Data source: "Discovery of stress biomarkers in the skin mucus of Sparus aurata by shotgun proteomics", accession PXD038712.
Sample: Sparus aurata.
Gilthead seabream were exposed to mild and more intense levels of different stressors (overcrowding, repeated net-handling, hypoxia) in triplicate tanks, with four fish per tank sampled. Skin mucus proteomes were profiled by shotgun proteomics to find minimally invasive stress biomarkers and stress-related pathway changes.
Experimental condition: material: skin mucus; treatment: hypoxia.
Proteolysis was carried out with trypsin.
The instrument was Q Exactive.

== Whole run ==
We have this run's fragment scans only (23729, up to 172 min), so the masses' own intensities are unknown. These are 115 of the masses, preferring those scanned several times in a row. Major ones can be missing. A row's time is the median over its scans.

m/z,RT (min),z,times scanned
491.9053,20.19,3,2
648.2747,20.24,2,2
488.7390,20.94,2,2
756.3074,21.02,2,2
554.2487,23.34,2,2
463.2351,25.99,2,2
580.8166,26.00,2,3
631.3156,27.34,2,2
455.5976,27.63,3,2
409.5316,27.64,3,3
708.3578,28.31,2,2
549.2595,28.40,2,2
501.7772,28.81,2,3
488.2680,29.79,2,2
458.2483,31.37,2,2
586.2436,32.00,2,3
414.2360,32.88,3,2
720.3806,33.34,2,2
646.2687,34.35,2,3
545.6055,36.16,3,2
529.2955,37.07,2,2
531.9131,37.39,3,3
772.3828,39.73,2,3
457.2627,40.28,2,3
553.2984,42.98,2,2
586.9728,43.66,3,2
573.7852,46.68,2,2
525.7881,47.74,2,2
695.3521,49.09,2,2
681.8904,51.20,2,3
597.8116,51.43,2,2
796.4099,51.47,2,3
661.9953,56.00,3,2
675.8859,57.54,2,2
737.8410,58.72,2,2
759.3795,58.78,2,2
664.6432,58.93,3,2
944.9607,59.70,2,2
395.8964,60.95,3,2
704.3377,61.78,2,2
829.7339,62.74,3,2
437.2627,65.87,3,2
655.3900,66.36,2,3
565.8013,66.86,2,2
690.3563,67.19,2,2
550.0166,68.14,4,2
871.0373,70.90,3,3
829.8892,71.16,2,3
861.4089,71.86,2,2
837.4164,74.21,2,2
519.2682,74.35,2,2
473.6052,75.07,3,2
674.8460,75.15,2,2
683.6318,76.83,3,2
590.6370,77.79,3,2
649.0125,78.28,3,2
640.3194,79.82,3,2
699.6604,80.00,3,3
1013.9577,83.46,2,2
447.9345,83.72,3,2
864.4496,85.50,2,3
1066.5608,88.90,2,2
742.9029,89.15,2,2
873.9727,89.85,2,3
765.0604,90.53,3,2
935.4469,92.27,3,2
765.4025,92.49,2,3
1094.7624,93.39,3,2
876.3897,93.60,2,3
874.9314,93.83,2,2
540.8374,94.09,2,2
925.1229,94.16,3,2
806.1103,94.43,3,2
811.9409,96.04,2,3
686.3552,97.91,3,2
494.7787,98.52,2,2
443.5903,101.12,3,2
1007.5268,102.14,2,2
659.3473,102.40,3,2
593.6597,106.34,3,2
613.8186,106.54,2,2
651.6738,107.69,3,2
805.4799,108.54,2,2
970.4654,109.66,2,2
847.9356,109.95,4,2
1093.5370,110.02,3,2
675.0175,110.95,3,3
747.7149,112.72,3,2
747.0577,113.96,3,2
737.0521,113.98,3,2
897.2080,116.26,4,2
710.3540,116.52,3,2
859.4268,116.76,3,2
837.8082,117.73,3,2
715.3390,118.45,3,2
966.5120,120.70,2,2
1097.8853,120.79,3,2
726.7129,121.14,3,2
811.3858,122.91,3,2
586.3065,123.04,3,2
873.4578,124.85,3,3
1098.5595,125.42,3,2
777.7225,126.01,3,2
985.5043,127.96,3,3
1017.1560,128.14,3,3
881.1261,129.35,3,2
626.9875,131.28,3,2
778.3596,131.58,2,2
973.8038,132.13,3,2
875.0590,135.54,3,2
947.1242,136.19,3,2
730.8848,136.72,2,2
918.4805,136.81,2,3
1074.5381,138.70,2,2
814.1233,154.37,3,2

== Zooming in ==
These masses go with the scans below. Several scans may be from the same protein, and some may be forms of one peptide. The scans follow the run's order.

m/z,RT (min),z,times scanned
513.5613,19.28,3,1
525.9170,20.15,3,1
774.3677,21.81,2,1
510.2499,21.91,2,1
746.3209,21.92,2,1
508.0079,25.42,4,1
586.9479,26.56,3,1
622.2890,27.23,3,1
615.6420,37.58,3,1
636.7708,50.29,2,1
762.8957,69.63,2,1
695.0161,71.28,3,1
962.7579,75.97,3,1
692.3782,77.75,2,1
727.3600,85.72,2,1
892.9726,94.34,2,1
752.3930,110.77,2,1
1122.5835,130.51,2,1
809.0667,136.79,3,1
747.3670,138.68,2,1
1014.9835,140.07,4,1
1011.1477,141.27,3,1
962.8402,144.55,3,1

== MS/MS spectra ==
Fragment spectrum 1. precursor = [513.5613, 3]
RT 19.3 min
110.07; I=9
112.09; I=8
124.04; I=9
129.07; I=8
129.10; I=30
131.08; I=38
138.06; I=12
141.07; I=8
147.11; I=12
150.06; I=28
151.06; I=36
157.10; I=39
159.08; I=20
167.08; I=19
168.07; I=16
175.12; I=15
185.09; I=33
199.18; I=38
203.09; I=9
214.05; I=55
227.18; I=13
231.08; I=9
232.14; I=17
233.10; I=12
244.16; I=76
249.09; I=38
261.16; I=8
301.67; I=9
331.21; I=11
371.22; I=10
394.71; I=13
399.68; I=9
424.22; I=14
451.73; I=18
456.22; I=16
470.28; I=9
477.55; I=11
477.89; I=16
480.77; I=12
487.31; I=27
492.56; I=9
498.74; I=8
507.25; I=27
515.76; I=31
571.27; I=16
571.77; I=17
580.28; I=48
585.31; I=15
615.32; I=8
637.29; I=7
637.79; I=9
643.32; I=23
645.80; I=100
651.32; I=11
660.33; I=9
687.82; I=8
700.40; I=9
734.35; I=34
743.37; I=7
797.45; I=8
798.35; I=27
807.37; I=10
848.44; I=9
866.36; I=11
Candidate: TM[Oxidation]MEQNGEDVRGR
Estimated confidence: very high
Source protein: Apolipoprotein Eb (apoeb, A0A2R2UKZ3)
Fragment assignments:
112.09 R-NH3 immonium
175.12 y1+
185.09 b2-CH4SO+
231.08 b2-H2O+
232.14 y2+
244.16 y4++
249.09 b2+
301.67 y5++
371.22 y3-NH3+
394.71 y7++
451.73 y8++
470.28 y4-NH3+
487.31 y4+
507.25 y9-NH3++
515.76 y9++
571.27 y10-H2O++
571.77 y10-NH3++
580.28 y10++
585.31 y5-NH3+
645.80 y11++

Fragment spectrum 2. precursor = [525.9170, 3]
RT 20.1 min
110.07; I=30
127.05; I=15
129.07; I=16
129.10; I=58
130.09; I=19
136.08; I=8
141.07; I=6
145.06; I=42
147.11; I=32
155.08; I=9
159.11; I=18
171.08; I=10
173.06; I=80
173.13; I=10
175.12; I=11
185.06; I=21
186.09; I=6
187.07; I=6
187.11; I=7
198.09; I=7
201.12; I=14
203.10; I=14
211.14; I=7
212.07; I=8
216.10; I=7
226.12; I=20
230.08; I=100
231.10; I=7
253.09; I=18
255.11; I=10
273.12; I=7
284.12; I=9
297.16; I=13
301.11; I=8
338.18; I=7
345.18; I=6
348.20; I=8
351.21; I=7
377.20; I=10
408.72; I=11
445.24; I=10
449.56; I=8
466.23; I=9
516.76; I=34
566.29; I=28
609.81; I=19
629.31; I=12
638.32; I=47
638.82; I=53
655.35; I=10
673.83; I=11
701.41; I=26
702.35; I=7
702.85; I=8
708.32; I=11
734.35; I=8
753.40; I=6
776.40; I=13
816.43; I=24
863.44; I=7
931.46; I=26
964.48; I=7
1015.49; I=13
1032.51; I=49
Candidate: DGGAGSVTDDGNRNLK
Estimated confidence: very high
Source protein: UDP-N-acetylhexosamine pyrophosphorylase (UAP1, A0A671W0J6)
Fragment assignments:
129.07 GA internal
129.10 y1-H2O+
130.09 y1-NH3+
145.06 a2+
147.11 y1+
159.11 SV-CO internal
173.06 b2+
173.13 VT-CO internal
186.09 GGA internal
187.11 SV internal
198.09 AGS-H2O internal
201.12 VT internal
212.07 b3-H2O+
216.10 AGS internal
230.08 b3+
273.12 a4+
301.11 b4+
345.18 GSVT internal
351.21 y6++
408.72 y7++
449.56 y13+++
466.23 y8++
516.76 y9++
566.29 y10++
609.81 y11++
629.31 y12-H2O++
638.32 y12++
638.82 y12++ isotope
673.83 y13++
701.41 y6+
702.35 y14++
702.85 y14++ isotope
816.43 y7+
931.46 y8+
1015.49 y9-NH3+
1032.51 y9+

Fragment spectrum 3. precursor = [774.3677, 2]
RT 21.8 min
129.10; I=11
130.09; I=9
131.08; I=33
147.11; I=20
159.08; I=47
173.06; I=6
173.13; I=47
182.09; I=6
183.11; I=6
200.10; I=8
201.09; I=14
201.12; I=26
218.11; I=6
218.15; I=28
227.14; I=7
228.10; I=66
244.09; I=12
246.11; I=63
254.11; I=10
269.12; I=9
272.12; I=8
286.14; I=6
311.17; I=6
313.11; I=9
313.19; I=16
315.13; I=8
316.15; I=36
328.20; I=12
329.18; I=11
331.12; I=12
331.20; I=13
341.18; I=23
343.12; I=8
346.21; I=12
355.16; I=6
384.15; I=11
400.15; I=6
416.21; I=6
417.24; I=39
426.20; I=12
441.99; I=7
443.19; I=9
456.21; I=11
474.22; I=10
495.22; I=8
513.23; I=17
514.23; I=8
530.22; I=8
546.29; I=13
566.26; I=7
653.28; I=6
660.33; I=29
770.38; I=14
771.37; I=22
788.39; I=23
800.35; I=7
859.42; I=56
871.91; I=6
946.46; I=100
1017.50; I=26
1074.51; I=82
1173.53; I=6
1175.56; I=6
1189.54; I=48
Candidate: SASLDGASAQNEAQAK
Estimated confidence: very high
Source protein: SKICH domain-containing protein (calcoco2, A0A671WQG3)
Fragment assignments:
129.10 y1-H2O+
130.09 y1-NH3+
131.08 a2+
147.11 y1+
159.08 b2+
173.06 DG internal
200.10 AQ internal
201.09 EA internal
201.12 y2-NH3+
218.11 a3+
218.15 y2+
228.10 b3-H2O+
244.09 NE internal
246.11 b3+
286.14 LDG internal
315.13 NEA internal
316.15 SLD internal
328.20 y3-H2O+
329.18 y3-NH3+
331.12 DGAS internal
341.18 b4-H2O+
346.21 y3+
417.24 y4+
443.19 AQNE internal
456.21 b5-H2O+
474.22 b5+
513.23 b6-H2O+
546.29 y5+
660.33 y6+
770.38 y7-H2O+
771.37 y7-NH3+
788.39 y7+
859.42 y8+
946.46 y9+
1017.50 y10+
1074.51 y11+
1189.54 y12+

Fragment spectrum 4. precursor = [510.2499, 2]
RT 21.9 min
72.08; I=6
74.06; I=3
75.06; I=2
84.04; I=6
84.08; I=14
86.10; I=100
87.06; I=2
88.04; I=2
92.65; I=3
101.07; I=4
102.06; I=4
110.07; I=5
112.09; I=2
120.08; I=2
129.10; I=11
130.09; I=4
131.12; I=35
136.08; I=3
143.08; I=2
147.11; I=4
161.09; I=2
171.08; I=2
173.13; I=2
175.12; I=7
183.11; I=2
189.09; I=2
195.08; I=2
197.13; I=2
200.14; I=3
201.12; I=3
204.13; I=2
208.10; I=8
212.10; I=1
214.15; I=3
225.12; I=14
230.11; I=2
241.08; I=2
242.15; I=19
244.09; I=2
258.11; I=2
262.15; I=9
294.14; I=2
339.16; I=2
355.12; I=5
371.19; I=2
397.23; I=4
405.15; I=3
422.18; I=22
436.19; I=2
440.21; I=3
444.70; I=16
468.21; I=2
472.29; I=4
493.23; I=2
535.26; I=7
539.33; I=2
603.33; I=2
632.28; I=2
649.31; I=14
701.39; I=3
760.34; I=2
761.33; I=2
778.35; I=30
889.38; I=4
Candidate: LQENIC[Carbamidomethyl]SR
Estimated confidence: very high
Source protein: Tripartite motif-containing protein 16-like (A0A671WRW1)
Fragment assignments:
84.04 E-H2O immonium
86.10 L/I immonium
87.06 N immonium
101.07 Q immonium
102.06 E immonium
112.09 R-NH3 immonium
175.12 y1+
214.15 a2+
225.12 b2-NH3+
230.11 QE-CO internal
242.15 b2+
244.09 EN internal
258.11 QE internal
262.15 y2+
371.19 b3+
405.15 y3-NH3+
422.18 y3+
444.70 y7-H2O++
468.21 b4-NH3+
535.26 y4+
632.28 y5-NH3+
649.31 y5+
760.34 y6-H2O+
778.35 y6+
889.38 y7-NH3+

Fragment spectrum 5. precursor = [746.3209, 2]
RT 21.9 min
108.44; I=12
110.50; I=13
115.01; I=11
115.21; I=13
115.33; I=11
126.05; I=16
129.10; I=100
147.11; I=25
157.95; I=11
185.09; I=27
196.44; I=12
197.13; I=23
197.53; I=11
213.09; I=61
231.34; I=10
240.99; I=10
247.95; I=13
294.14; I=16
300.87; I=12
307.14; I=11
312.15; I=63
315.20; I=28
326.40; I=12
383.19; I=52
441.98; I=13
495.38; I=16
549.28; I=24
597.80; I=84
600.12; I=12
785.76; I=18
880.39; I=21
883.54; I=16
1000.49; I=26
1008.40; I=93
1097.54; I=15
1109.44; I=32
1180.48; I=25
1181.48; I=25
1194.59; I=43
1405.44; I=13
Candidate: DPVATPC[Carbamidomethyl]GHSYC[Carbamidomethyl]K
Estimated confidence: very high
Source protein: a variant or close relative of Tripartite motif-containing protein 16-like (A0A671WRW1)
Fragment assignments:
129.10 y1-H2O+
147.11 y1+
185.09 a2+
213.09 b2+
294.14 b3-H2O+
307.14 y2+
312.15 b3+
383.19 b4+
1008.40 y8+
1109.44 y9+
1180.48 y10+
1181.48 y10+ isotope

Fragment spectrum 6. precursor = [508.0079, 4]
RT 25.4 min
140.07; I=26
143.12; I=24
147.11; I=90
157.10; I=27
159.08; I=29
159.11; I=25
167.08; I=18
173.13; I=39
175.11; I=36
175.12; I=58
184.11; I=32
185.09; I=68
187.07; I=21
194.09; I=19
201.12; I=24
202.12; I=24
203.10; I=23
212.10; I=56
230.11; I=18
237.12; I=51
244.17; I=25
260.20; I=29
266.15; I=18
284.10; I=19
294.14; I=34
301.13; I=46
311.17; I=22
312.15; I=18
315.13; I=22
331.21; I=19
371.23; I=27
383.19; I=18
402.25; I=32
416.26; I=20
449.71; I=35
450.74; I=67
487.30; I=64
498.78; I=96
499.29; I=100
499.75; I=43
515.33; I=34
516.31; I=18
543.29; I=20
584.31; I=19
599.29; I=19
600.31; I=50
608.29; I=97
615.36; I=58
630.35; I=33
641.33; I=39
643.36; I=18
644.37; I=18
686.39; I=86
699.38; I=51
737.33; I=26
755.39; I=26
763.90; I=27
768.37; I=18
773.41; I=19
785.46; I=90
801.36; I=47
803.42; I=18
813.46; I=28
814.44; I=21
Candidate: TTYHEGLRQEPSNQQLK
Estimated confidence: very high
Source protein: Stress-induced-phosphoprotein 1 (STIP1, A0A671U2K8)
Fragment assignments:
147.11 y1+
175.11 a2+
185.09 b2-H2O+
203.10 b2+
260.20 y2+
371.23 y3-NH3+
499.29 y4-NH3+
516.31 y4+
599.29 b10-H2O++
608.29 b10++
630.35 y5+
699.38 y12++
755.39 y13-NH3++
763.90 y13++
814.44 y7+

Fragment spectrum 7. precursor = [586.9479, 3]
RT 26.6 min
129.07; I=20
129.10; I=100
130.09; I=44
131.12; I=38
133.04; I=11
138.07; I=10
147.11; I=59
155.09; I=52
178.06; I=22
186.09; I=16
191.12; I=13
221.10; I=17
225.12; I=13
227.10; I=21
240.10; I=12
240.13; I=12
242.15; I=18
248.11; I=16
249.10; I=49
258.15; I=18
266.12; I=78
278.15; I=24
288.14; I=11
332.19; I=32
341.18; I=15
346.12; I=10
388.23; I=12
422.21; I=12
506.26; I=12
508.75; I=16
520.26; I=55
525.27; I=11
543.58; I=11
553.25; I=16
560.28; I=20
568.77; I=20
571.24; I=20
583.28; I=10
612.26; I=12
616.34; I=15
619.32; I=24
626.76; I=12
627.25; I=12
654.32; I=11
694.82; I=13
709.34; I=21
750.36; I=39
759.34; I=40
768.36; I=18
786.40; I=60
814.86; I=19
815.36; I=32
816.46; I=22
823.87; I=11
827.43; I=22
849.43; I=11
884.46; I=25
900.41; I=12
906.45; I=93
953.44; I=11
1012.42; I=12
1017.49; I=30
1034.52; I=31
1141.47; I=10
Candidate: LQENIC[Carbamidomethyl]SRHDEVMK
Estimated confidence: high
Source protein: Tripartite motif-containing protein 16-like (A0A671WRW1)
Fragment assignments:
129.10 y1-H2O+
130.09 y1-NH3+
133.04 C(cam) immonium
147.11 y1+
225.12 b2-NH3+
242.15 b2+
278.15 y2+
506.26 y4+
694.82 y11++
759.34 y12++
814.86 y13-NH3++
815.36 y13-NH3++ isotope

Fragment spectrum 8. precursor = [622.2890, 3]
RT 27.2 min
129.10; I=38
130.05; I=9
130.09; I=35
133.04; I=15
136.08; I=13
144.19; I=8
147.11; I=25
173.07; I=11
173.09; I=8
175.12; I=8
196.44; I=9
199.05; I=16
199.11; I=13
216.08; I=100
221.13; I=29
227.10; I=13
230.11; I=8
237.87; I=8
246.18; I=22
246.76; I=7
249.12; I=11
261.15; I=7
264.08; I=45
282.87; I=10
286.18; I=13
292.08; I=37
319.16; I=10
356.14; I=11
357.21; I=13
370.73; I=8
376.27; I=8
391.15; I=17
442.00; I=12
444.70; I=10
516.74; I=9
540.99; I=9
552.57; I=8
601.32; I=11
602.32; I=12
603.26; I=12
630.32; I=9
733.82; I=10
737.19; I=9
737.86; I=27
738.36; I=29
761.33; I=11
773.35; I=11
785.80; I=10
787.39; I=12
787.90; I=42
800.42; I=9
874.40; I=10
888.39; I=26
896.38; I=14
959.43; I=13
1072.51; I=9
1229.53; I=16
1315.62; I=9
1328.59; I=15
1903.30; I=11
Candidate: C[Carbamidomethyl]MVSQATRNDTPEEVK
Estimated confidence: high
Source protein: Stress-induced-phosphoprotein 1 (STIP1, A0A671U2K8)
Fragment assignments:
129.10 y1-H2O+
130.09 y1-NH3+
133.04 a1+
147.11 y1+
246.18 y2+
264.08 a2+
292.08 b2+
356.14 PEE internal
357.21 y3-H2O+
391.15 b3+
601.32 y5+
630.32 y11++
737.86 y13++
738.36 y13++ isotope
787.39 y14++

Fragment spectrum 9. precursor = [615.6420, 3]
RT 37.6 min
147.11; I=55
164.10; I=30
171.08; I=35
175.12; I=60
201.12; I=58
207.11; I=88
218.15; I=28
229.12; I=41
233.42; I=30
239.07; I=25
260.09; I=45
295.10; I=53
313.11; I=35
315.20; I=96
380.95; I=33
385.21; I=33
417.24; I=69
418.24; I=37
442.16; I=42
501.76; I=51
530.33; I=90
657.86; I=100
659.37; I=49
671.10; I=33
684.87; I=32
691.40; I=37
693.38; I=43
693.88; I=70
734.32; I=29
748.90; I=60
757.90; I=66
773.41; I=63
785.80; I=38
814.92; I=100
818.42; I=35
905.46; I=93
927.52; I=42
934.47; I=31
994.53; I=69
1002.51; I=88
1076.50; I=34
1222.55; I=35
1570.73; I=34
Candidate: ESNEALRGSQNELIER
Estimated confidence: very high
Source protein: Si:ch211-243g18.2 (si:ch211-243g18.2, A0A671XZM5)
Fragment assignments:
175.12 y1+
313.11 b3-H2O+
417.24 y3+
442.16 b4-H2O+
530.33 y4+
657.86 y11++
659.37 y5+
693.38 y12++
693.88 y12++ isotope
748.90 y13-H2O++
757.90 y13++
773.41 y6+
814.92 y14++

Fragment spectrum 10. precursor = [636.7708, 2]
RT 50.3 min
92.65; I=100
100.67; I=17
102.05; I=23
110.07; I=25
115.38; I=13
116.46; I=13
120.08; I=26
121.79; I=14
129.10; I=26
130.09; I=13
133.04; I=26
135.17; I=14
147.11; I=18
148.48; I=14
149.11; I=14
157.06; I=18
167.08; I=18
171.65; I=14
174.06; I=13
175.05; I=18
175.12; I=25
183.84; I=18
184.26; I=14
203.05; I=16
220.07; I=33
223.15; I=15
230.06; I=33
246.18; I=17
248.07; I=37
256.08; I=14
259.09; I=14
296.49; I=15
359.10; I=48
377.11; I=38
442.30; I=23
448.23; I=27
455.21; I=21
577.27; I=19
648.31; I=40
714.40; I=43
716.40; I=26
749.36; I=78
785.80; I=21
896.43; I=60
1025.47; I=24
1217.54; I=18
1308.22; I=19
Candidate: C[Carbamidomethyl]SEFTAEIC[Carbamidomethyl]R
Estimated confidence: very high
Source protein: Isocitrate dehydrogenase [NAD] subunit, mitochondrial (IDH3A, A0A671UN86)
Fragment assignments:
102.05 E immonium
120.08 F immonium
133.04 a1+
175.12 y1+
220.07 a2+
230.06 b2-H2O+
248.07 b2+
359.10 b3-H2O+
377.11 b3+
448.23 y3+
577.27 y4+
648.31 y5+
749.36 y6+
896.43 y7+
1025.47 y8+

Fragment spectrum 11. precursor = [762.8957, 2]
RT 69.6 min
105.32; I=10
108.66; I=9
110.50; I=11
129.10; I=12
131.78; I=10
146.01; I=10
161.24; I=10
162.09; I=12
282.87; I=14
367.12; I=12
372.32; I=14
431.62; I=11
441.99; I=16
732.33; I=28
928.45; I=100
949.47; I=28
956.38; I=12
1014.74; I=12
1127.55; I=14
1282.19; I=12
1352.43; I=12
Candidate: VGLQAQPVPDDMVR
Estimated confidence: low
Source protein: Ankyrin 3 (ANK3, A0A671Z128), if the peptide is right
Fragment assignments:
129.10 a2+
732.33 y6+
928.45 y8+
1127.55 y10+

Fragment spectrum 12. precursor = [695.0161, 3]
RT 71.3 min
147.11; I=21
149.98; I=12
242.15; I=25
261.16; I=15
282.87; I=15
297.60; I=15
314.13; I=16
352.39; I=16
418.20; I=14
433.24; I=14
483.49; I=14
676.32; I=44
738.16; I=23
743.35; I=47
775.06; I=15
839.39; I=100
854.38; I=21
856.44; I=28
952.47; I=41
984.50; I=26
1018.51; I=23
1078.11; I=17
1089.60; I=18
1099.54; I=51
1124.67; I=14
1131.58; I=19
Candidate: LQKEEDIQFLYNENTAK
Estimated confidence: very high
Source protein: Isoleucine--tRNA ligase, cytoplasmic (IARS1, A0A671U5C9)
Fragment assignments:
147.11 y1+
242.15 b2+
261.16 FL internal
433.24 y4+
676.32 y6+
743.35 b6+
839.39 y7+
856.44 b7+
952.47 y8+
984.50 b8+
1099.54 y9+

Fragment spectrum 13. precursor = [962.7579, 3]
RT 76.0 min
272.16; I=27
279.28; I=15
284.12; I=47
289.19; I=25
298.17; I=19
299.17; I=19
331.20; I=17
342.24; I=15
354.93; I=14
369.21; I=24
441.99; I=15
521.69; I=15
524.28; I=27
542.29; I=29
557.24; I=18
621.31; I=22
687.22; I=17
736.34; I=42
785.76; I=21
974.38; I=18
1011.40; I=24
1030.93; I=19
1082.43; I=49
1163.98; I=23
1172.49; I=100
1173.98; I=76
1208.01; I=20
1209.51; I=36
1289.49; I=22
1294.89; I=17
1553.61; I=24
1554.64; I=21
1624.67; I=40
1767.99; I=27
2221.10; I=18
Candidate: TGLQAAPADLC[Carbamidomethyl]YAGAEDVAC[Carbamidomethyl]DDC[Carbamidomethyl]TGRK isolated at M+1
Estimated confidence: high
Source protein: a variant or close relative of Tripartite motif-containing protein 16-like (A0A671WRW1)
Fragment assignments:
272.16 b3+
284.12 PAD internal
299.17 GLQ internal
524.28 b6-H2O+
542.29 b6+
557.24 PADLC[Carbamidomethyl] internal
621.31 y5+
736.34 y6+
974.38 y17++
1011.40 y8+
1030.93 y18++
1082.43 y9+
1163.98 y21-NH3++
1172.49 y21++
1208.01 y22++
1553.61 y14+
1624.67 y15+

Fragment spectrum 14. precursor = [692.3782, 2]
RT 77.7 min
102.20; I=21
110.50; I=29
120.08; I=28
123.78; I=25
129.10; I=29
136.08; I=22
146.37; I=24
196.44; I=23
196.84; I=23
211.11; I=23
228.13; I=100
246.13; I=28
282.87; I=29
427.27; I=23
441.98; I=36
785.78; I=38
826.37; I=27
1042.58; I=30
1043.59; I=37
Candidate: no confident match

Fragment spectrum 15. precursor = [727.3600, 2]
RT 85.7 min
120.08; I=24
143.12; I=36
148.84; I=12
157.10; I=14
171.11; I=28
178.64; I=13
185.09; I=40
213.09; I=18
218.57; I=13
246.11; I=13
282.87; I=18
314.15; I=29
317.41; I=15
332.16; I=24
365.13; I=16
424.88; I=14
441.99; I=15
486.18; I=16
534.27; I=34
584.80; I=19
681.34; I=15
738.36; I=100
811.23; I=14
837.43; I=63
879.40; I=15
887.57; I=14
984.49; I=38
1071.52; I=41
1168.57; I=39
Candidate: VADPSFVGFC[Carbamidomethyl]VQK
Estimated confidence: very high
Source protein: UDP-N-acetylhexosamine pyrophosphorylase (UAP1, A0A671W0J6)
Fragment assignments:
120.08 F immonium
143.12 a2+
157.10 VG internal
171.11 b2+
185.09 PS internal
213.09 DP internal
314.15 PSF-H2O internal
332.16 PSF internal
365.13 GFC[Carbamidomethyl] internal
534.27 y4+
584.80 y10++
681.34 y5+
738.36 y6+
837.43 y7+
984.49 y8+
1071.52 y9+
1168.57 y10+

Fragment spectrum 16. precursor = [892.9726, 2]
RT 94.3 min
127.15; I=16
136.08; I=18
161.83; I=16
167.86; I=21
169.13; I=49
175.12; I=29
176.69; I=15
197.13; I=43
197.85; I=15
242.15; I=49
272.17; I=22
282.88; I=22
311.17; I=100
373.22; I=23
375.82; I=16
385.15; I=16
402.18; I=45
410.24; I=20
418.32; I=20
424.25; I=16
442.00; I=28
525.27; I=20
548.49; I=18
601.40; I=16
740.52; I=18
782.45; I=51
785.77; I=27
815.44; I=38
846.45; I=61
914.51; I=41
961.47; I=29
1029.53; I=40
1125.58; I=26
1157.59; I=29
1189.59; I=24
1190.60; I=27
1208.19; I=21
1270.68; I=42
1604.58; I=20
Candidate: IQC[Carbamidomethyl]ILQDVGSNIATPR
Estimated confidence: very high
Source protein: Corrinoid adenosyltransferase MMAB (MMAB, A0A671YBT9)
Fragment assignments:
175.12 y1+
242.15 b2+
272.17 y2+
373.22 y3+
385.15 b3-NH3+
402.18 b3+
815.44 y8+
914.51 y9+
1029.53 y10+
1157.59 y11+
1270.68 y12+

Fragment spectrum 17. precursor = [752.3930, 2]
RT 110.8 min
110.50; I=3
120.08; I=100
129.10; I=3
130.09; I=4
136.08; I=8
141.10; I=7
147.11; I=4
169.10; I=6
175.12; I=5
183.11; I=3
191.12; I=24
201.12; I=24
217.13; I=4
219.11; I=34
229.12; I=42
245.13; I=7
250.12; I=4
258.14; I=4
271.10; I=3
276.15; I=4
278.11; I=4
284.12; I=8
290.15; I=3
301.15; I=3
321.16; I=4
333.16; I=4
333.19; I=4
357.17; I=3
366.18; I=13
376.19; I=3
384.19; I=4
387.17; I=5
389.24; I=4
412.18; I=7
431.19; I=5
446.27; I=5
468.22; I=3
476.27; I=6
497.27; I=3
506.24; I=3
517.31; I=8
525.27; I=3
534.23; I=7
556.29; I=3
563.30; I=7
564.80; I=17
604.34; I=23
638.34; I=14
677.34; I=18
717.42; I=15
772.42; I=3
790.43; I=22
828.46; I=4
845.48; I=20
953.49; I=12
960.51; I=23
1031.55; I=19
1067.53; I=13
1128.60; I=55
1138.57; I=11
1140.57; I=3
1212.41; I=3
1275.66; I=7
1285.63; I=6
Candidate: unknown
A peptide near this m/z would explain some peaks: FAFANYINSSLEK, charge 2, m/z 752.37; its peaks: y1+ 147.11, b2+ 219.11, y2+ 276.15, b3+ 366.18, y3+ 389.24, y4+ 476.27, y5+ 563.30, y6+ 677.34, y7+ 790.43, y8+ 953.49, y9+ 1067.53, y10+ 1138.57

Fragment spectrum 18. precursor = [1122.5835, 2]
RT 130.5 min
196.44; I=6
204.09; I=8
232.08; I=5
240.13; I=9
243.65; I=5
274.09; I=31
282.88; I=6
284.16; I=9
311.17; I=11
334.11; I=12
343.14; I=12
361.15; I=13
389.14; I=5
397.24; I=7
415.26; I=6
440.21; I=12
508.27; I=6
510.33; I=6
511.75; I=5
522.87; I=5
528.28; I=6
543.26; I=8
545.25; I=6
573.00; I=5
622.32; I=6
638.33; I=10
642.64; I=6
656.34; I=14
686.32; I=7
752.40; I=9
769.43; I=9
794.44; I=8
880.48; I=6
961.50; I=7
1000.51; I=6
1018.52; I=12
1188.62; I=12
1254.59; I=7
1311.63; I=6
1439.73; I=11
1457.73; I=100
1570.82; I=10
Candidate: MQTVTLIPGDGIGPEISSAVMK
Estimated confidence: high
Source protein: Isocitrate dehydrogenase [NAD] subunit, mitochondrial (IDH3A, A0A671UN86)
Fragment assignments:
343.14 b3-H2O+
361.15 b3+
415.26 TVTL internal
440.21 PGDGI internal
543.26 b5-H2O+
622.32 y6+
656.34 b6-H2O+
769.43 b7-H2O+
961.50 y9+
1000.51 y10-H2O+
1018.52 y10+
1188.62 y12+
1457.73 y15+
1570.82 y16+

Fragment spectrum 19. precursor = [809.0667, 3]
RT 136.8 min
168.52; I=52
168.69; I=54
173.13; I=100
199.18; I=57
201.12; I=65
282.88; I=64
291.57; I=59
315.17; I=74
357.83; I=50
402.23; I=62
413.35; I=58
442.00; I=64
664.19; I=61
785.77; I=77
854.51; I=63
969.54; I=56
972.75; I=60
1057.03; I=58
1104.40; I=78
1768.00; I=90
Candidate: unknown

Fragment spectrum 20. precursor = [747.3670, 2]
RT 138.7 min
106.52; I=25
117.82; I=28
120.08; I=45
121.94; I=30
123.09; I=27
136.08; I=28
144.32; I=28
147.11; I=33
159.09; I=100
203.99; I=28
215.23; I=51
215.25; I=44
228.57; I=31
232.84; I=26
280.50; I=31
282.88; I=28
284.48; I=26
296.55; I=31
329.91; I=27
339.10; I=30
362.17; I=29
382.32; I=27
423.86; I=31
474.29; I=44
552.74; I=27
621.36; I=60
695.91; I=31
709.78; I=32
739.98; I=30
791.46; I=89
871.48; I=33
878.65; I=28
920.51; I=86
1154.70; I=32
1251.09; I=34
Candidate: GTDNWEAVFDIVK
Estimated confidence: high
Source protein: Desmoglein-2-like (LOC115592030, A0A671UTH7)
Fragment assignments:
120.08 F immonium
147.11 y1+
159.09 W immonium
362.17 VFD internal
474.29 y4+
621.36 y5+
791.46 y7+
920.51 y8+

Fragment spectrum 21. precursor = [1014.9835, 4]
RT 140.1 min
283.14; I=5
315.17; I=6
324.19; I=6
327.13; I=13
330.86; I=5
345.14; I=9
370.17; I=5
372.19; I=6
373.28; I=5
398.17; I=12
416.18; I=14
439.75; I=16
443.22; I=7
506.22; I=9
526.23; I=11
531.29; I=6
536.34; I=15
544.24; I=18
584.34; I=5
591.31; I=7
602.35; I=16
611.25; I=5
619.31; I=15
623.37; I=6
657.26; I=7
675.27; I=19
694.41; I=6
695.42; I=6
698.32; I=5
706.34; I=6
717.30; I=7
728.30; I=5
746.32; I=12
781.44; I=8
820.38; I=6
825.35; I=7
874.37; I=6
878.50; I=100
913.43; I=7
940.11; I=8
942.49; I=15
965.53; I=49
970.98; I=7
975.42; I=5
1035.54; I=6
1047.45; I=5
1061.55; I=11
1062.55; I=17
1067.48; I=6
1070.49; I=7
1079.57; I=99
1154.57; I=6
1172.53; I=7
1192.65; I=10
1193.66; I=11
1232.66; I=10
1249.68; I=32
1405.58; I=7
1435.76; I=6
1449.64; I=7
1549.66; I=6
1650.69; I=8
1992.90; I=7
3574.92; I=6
Candidate: GDTAAQMAQTLSFGC[Carbamidomethyl]GEGVHADFASLNAGINSPSASYILK
Estimated confidence: high
Source protein: Leukocyte elastase inhibitor (SERPINB1, A0A671VW89)
Fragment assignments:
315.17 SLN internal
327.13 b4-H2O+
345.14 b4+
372.19 TAAQ internal
373.28 y3+
398.17 b5-H2O+
416.18 b5+
439.75 y8++
506.22 PSASY internal
526.23 b6-H2O+
531.29 y10-H2O++
536.34 y4+
544.24 b6+
619.31 PSASYI internal
623.37 y5+
657.26 b7-H2O+
675.27 b7+
694.41 y6+
728.30 b8-H2O+
746.32 b8+
781.44 y7+
874.37 b9+
878.50 y8+
965.53 y9+
975.42 b10+
1062.55 y10-NH3+
1070.49 b11-H2O+
1079.57 y10+
1192.65 y11+
1193.66 y11+ isotope
1232.66 y12-NH3+
1249.68 y12+

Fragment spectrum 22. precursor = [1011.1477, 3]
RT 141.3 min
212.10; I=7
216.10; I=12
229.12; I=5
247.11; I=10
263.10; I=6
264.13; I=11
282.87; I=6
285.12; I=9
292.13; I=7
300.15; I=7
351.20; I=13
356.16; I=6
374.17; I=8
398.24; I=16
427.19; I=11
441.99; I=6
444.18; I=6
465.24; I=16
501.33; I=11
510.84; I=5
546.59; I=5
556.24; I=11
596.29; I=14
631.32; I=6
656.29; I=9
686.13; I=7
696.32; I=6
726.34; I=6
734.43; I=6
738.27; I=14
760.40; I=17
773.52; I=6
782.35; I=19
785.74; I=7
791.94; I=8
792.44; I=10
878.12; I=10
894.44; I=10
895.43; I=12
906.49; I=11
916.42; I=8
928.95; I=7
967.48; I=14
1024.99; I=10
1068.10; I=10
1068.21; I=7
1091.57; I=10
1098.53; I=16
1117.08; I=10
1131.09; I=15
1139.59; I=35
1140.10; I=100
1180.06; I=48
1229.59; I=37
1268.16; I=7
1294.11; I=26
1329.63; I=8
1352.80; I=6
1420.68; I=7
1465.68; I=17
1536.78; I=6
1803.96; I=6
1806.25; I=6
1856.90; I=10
Candidate: ASNTAEVYFDNVRVPAEC[Carbamidomethyl]LLGEMGGGFK
Estimated confidence: high
Source protein: Very long-chain specific acyl-CoA dehydrogenase, mitochondrial (ACADVL, A0A671WET0)
Fragment assignments:
300.15 AEV internal
351.20 y3+
356.16 b4-H2O+
374.17 b4+
427.19 b5-H2O+
465.24 y5+
556.24 b6-H2O+
596.29 y6+
656.29 b7-NH3+
782.35 y8+
895.43 y9+
967.48 y18++
1024.99 y19++
1098.53 y20++
1180.06 y21++
1229.59 y22++
1294.11 y23++
1329.63 y24++
1465.68 y14+

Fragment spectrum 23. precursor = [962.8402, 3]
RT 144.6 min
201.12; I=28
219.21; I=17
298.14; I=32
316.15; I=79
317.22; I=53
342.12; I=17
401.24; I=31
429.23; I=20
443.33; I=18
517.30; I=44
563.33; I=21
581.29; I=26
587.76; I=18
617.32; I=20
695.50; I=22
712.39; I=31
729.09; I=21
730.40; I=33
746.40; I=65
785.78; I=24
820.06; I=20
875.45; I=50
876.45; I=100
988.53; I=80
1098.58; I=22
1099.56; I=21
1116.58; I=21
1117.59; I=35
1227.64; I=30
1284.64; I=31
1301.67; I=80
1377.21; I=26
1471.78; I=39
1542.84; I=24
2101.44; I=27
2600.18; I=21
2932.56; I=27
Candidate: LSDISTLLRSQ[Deamidated]AEGLGQQLETQAEGIK
Estimated confidence: low
Next best: LSDISTLLRSQAEGLGQQLETQAEGIK isolated at M+1 [very low]
The 1 Da shift has two readings: isotope or deamidation.
Source protein: Apolipoprotein Eb (apoeb, A0A2R2UKZ3)
Fragment assignments, assuming the first:
201.12 b2+
298.14 b3-H2O+
316.15 b3+
317.22 y3+
401.24 a4+
429.23 b4+
517.30 y5+
617.32 b6+
712.39 b7-H2O+
730.40 b7+
746.40 y7+
875.45 y8+
988.53 y9+
1098.58 y10-H2O+
1099.56 y10-NH3+
1116.58 y10+
1284.64 y12-NH3+
1301.67 y12+
1471.78 y14+

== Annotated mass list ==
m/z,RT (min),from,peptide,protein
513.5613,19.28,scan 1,TM[Oxidation]MEQNGEDVRGR,apoeb
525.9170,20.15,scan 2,DGGAGSVTDDGNRNLK,UAP1
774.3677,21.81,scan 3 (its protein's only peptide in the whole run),SASLDGASAQNEAQAK,calcoco2 (rests on one peptide)
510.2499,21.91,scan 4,LQENIC[Carbamidomethyl]SR,Tripartite motif-containing protein 16-like (A0A671WRW1)
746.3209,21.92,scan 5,DPVATPC[Carbamidomethyl]GHSYC[Carbamidomethyl]K,a variant or close relative of Tripartite motif-containing protein 16-like (A0A671WRW1)
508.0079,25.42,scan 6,TTYHEGLRQEPSNQQLK,STIP1
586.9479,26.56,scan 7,LQENIC[Carbamidomethyl]SRHDEVMK,Tripartite motif-containing protein 16-like (A0A671WRW1)
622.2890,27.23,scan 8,C[Carbamidomethyl]MVSQATRNDTPEEVK,STIP1
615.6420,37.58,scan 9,ESNEALRGSQNELIER,si:ch211-243g18.2
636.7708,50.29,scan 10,C[Carbamidomethyl]SEFTAEIC[Carbamidomethyl]R,IDH3A
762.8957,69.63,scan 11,VGLQAQPVPDDMVR (uncertain),"ANK3, if the peptide is right"
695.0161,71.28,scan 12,LQKEEDIQFLYNENTAK,IARS1
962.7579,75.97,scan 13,TGLQAAPADLC[Carbamidomethyl]YAGAEDVAC[Carbamidomethyl]DDC[Carbamidomethyl]TGRK isolated at M+1,a variant or close relative of Tripartite motif-containing protein 16-like (A0A671WRW1)
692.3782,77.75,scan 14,unassigned,-
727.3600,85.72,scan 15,VADPSFVGFC[Carbamidomethyl]VQK,UAP1
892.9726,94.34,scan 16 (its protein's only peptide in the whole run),IQC[Carbamidomethyl]ILQDVGSNIATPR,MMAB (rests on one peptide)
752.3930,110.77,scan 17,unassigned,-
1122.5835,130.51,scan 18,MQTVTLIPGDGIGPEISSAVMK,IDH3A
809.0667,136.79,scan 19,unassigned,-
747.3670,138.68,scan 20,GTDNWEAVFDIVK,Desmoglein-2-like (A0A671UTH7)
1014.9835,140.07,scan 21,GDTAAQMAQTLSFGC[Carbamidomethyl]GEGVHADFASLNAGINSPSASYILK,SERPINB1
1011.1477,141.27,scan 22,ASNTAEVYFDNVRVPAEC[Carbamidomethyl]LLGEMGGGFK,ACADVL
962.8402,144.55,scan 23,LSDISTLLRSQ[Deamidated]AEGLGQQLETQAEGIK (uncertain),apoeb

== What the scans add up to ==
- Scans 1 and 23: 2 peptides of Apolipoprotein Eb (apoeb, A0A2R2UKZ3). These scans cover residues 129-141 and 201-227 of its 276 residues.
- Scans 2 and 15: 2 peptides of UDP-N-acetylhexosamine pyrophosphorylase (UAP1, A0A671W0J6). These scans cover residues 260-272 and 459-474 of its 524 residues.
- Scans 4, 5, 7 and 13: 4 peptides of Tripartite motif-containing protein 16-like (A0A671WRW1) or of its close relatives.
- Scans 6 and 8: 2 peptides of Stress-induced-phosphoprotein 1 (STIP1, A0A671U2K8). These scans cover residues 121-137 and 498-513 of its 570 residues.
- Scans 10 and 18: 2 peptides of Isocitrate dehydrogenase [NAD] subunit, mitochondrial (IDH3A, A0A671UN86). These scans cover residues 39-60 and 359-368 of its 374 residues.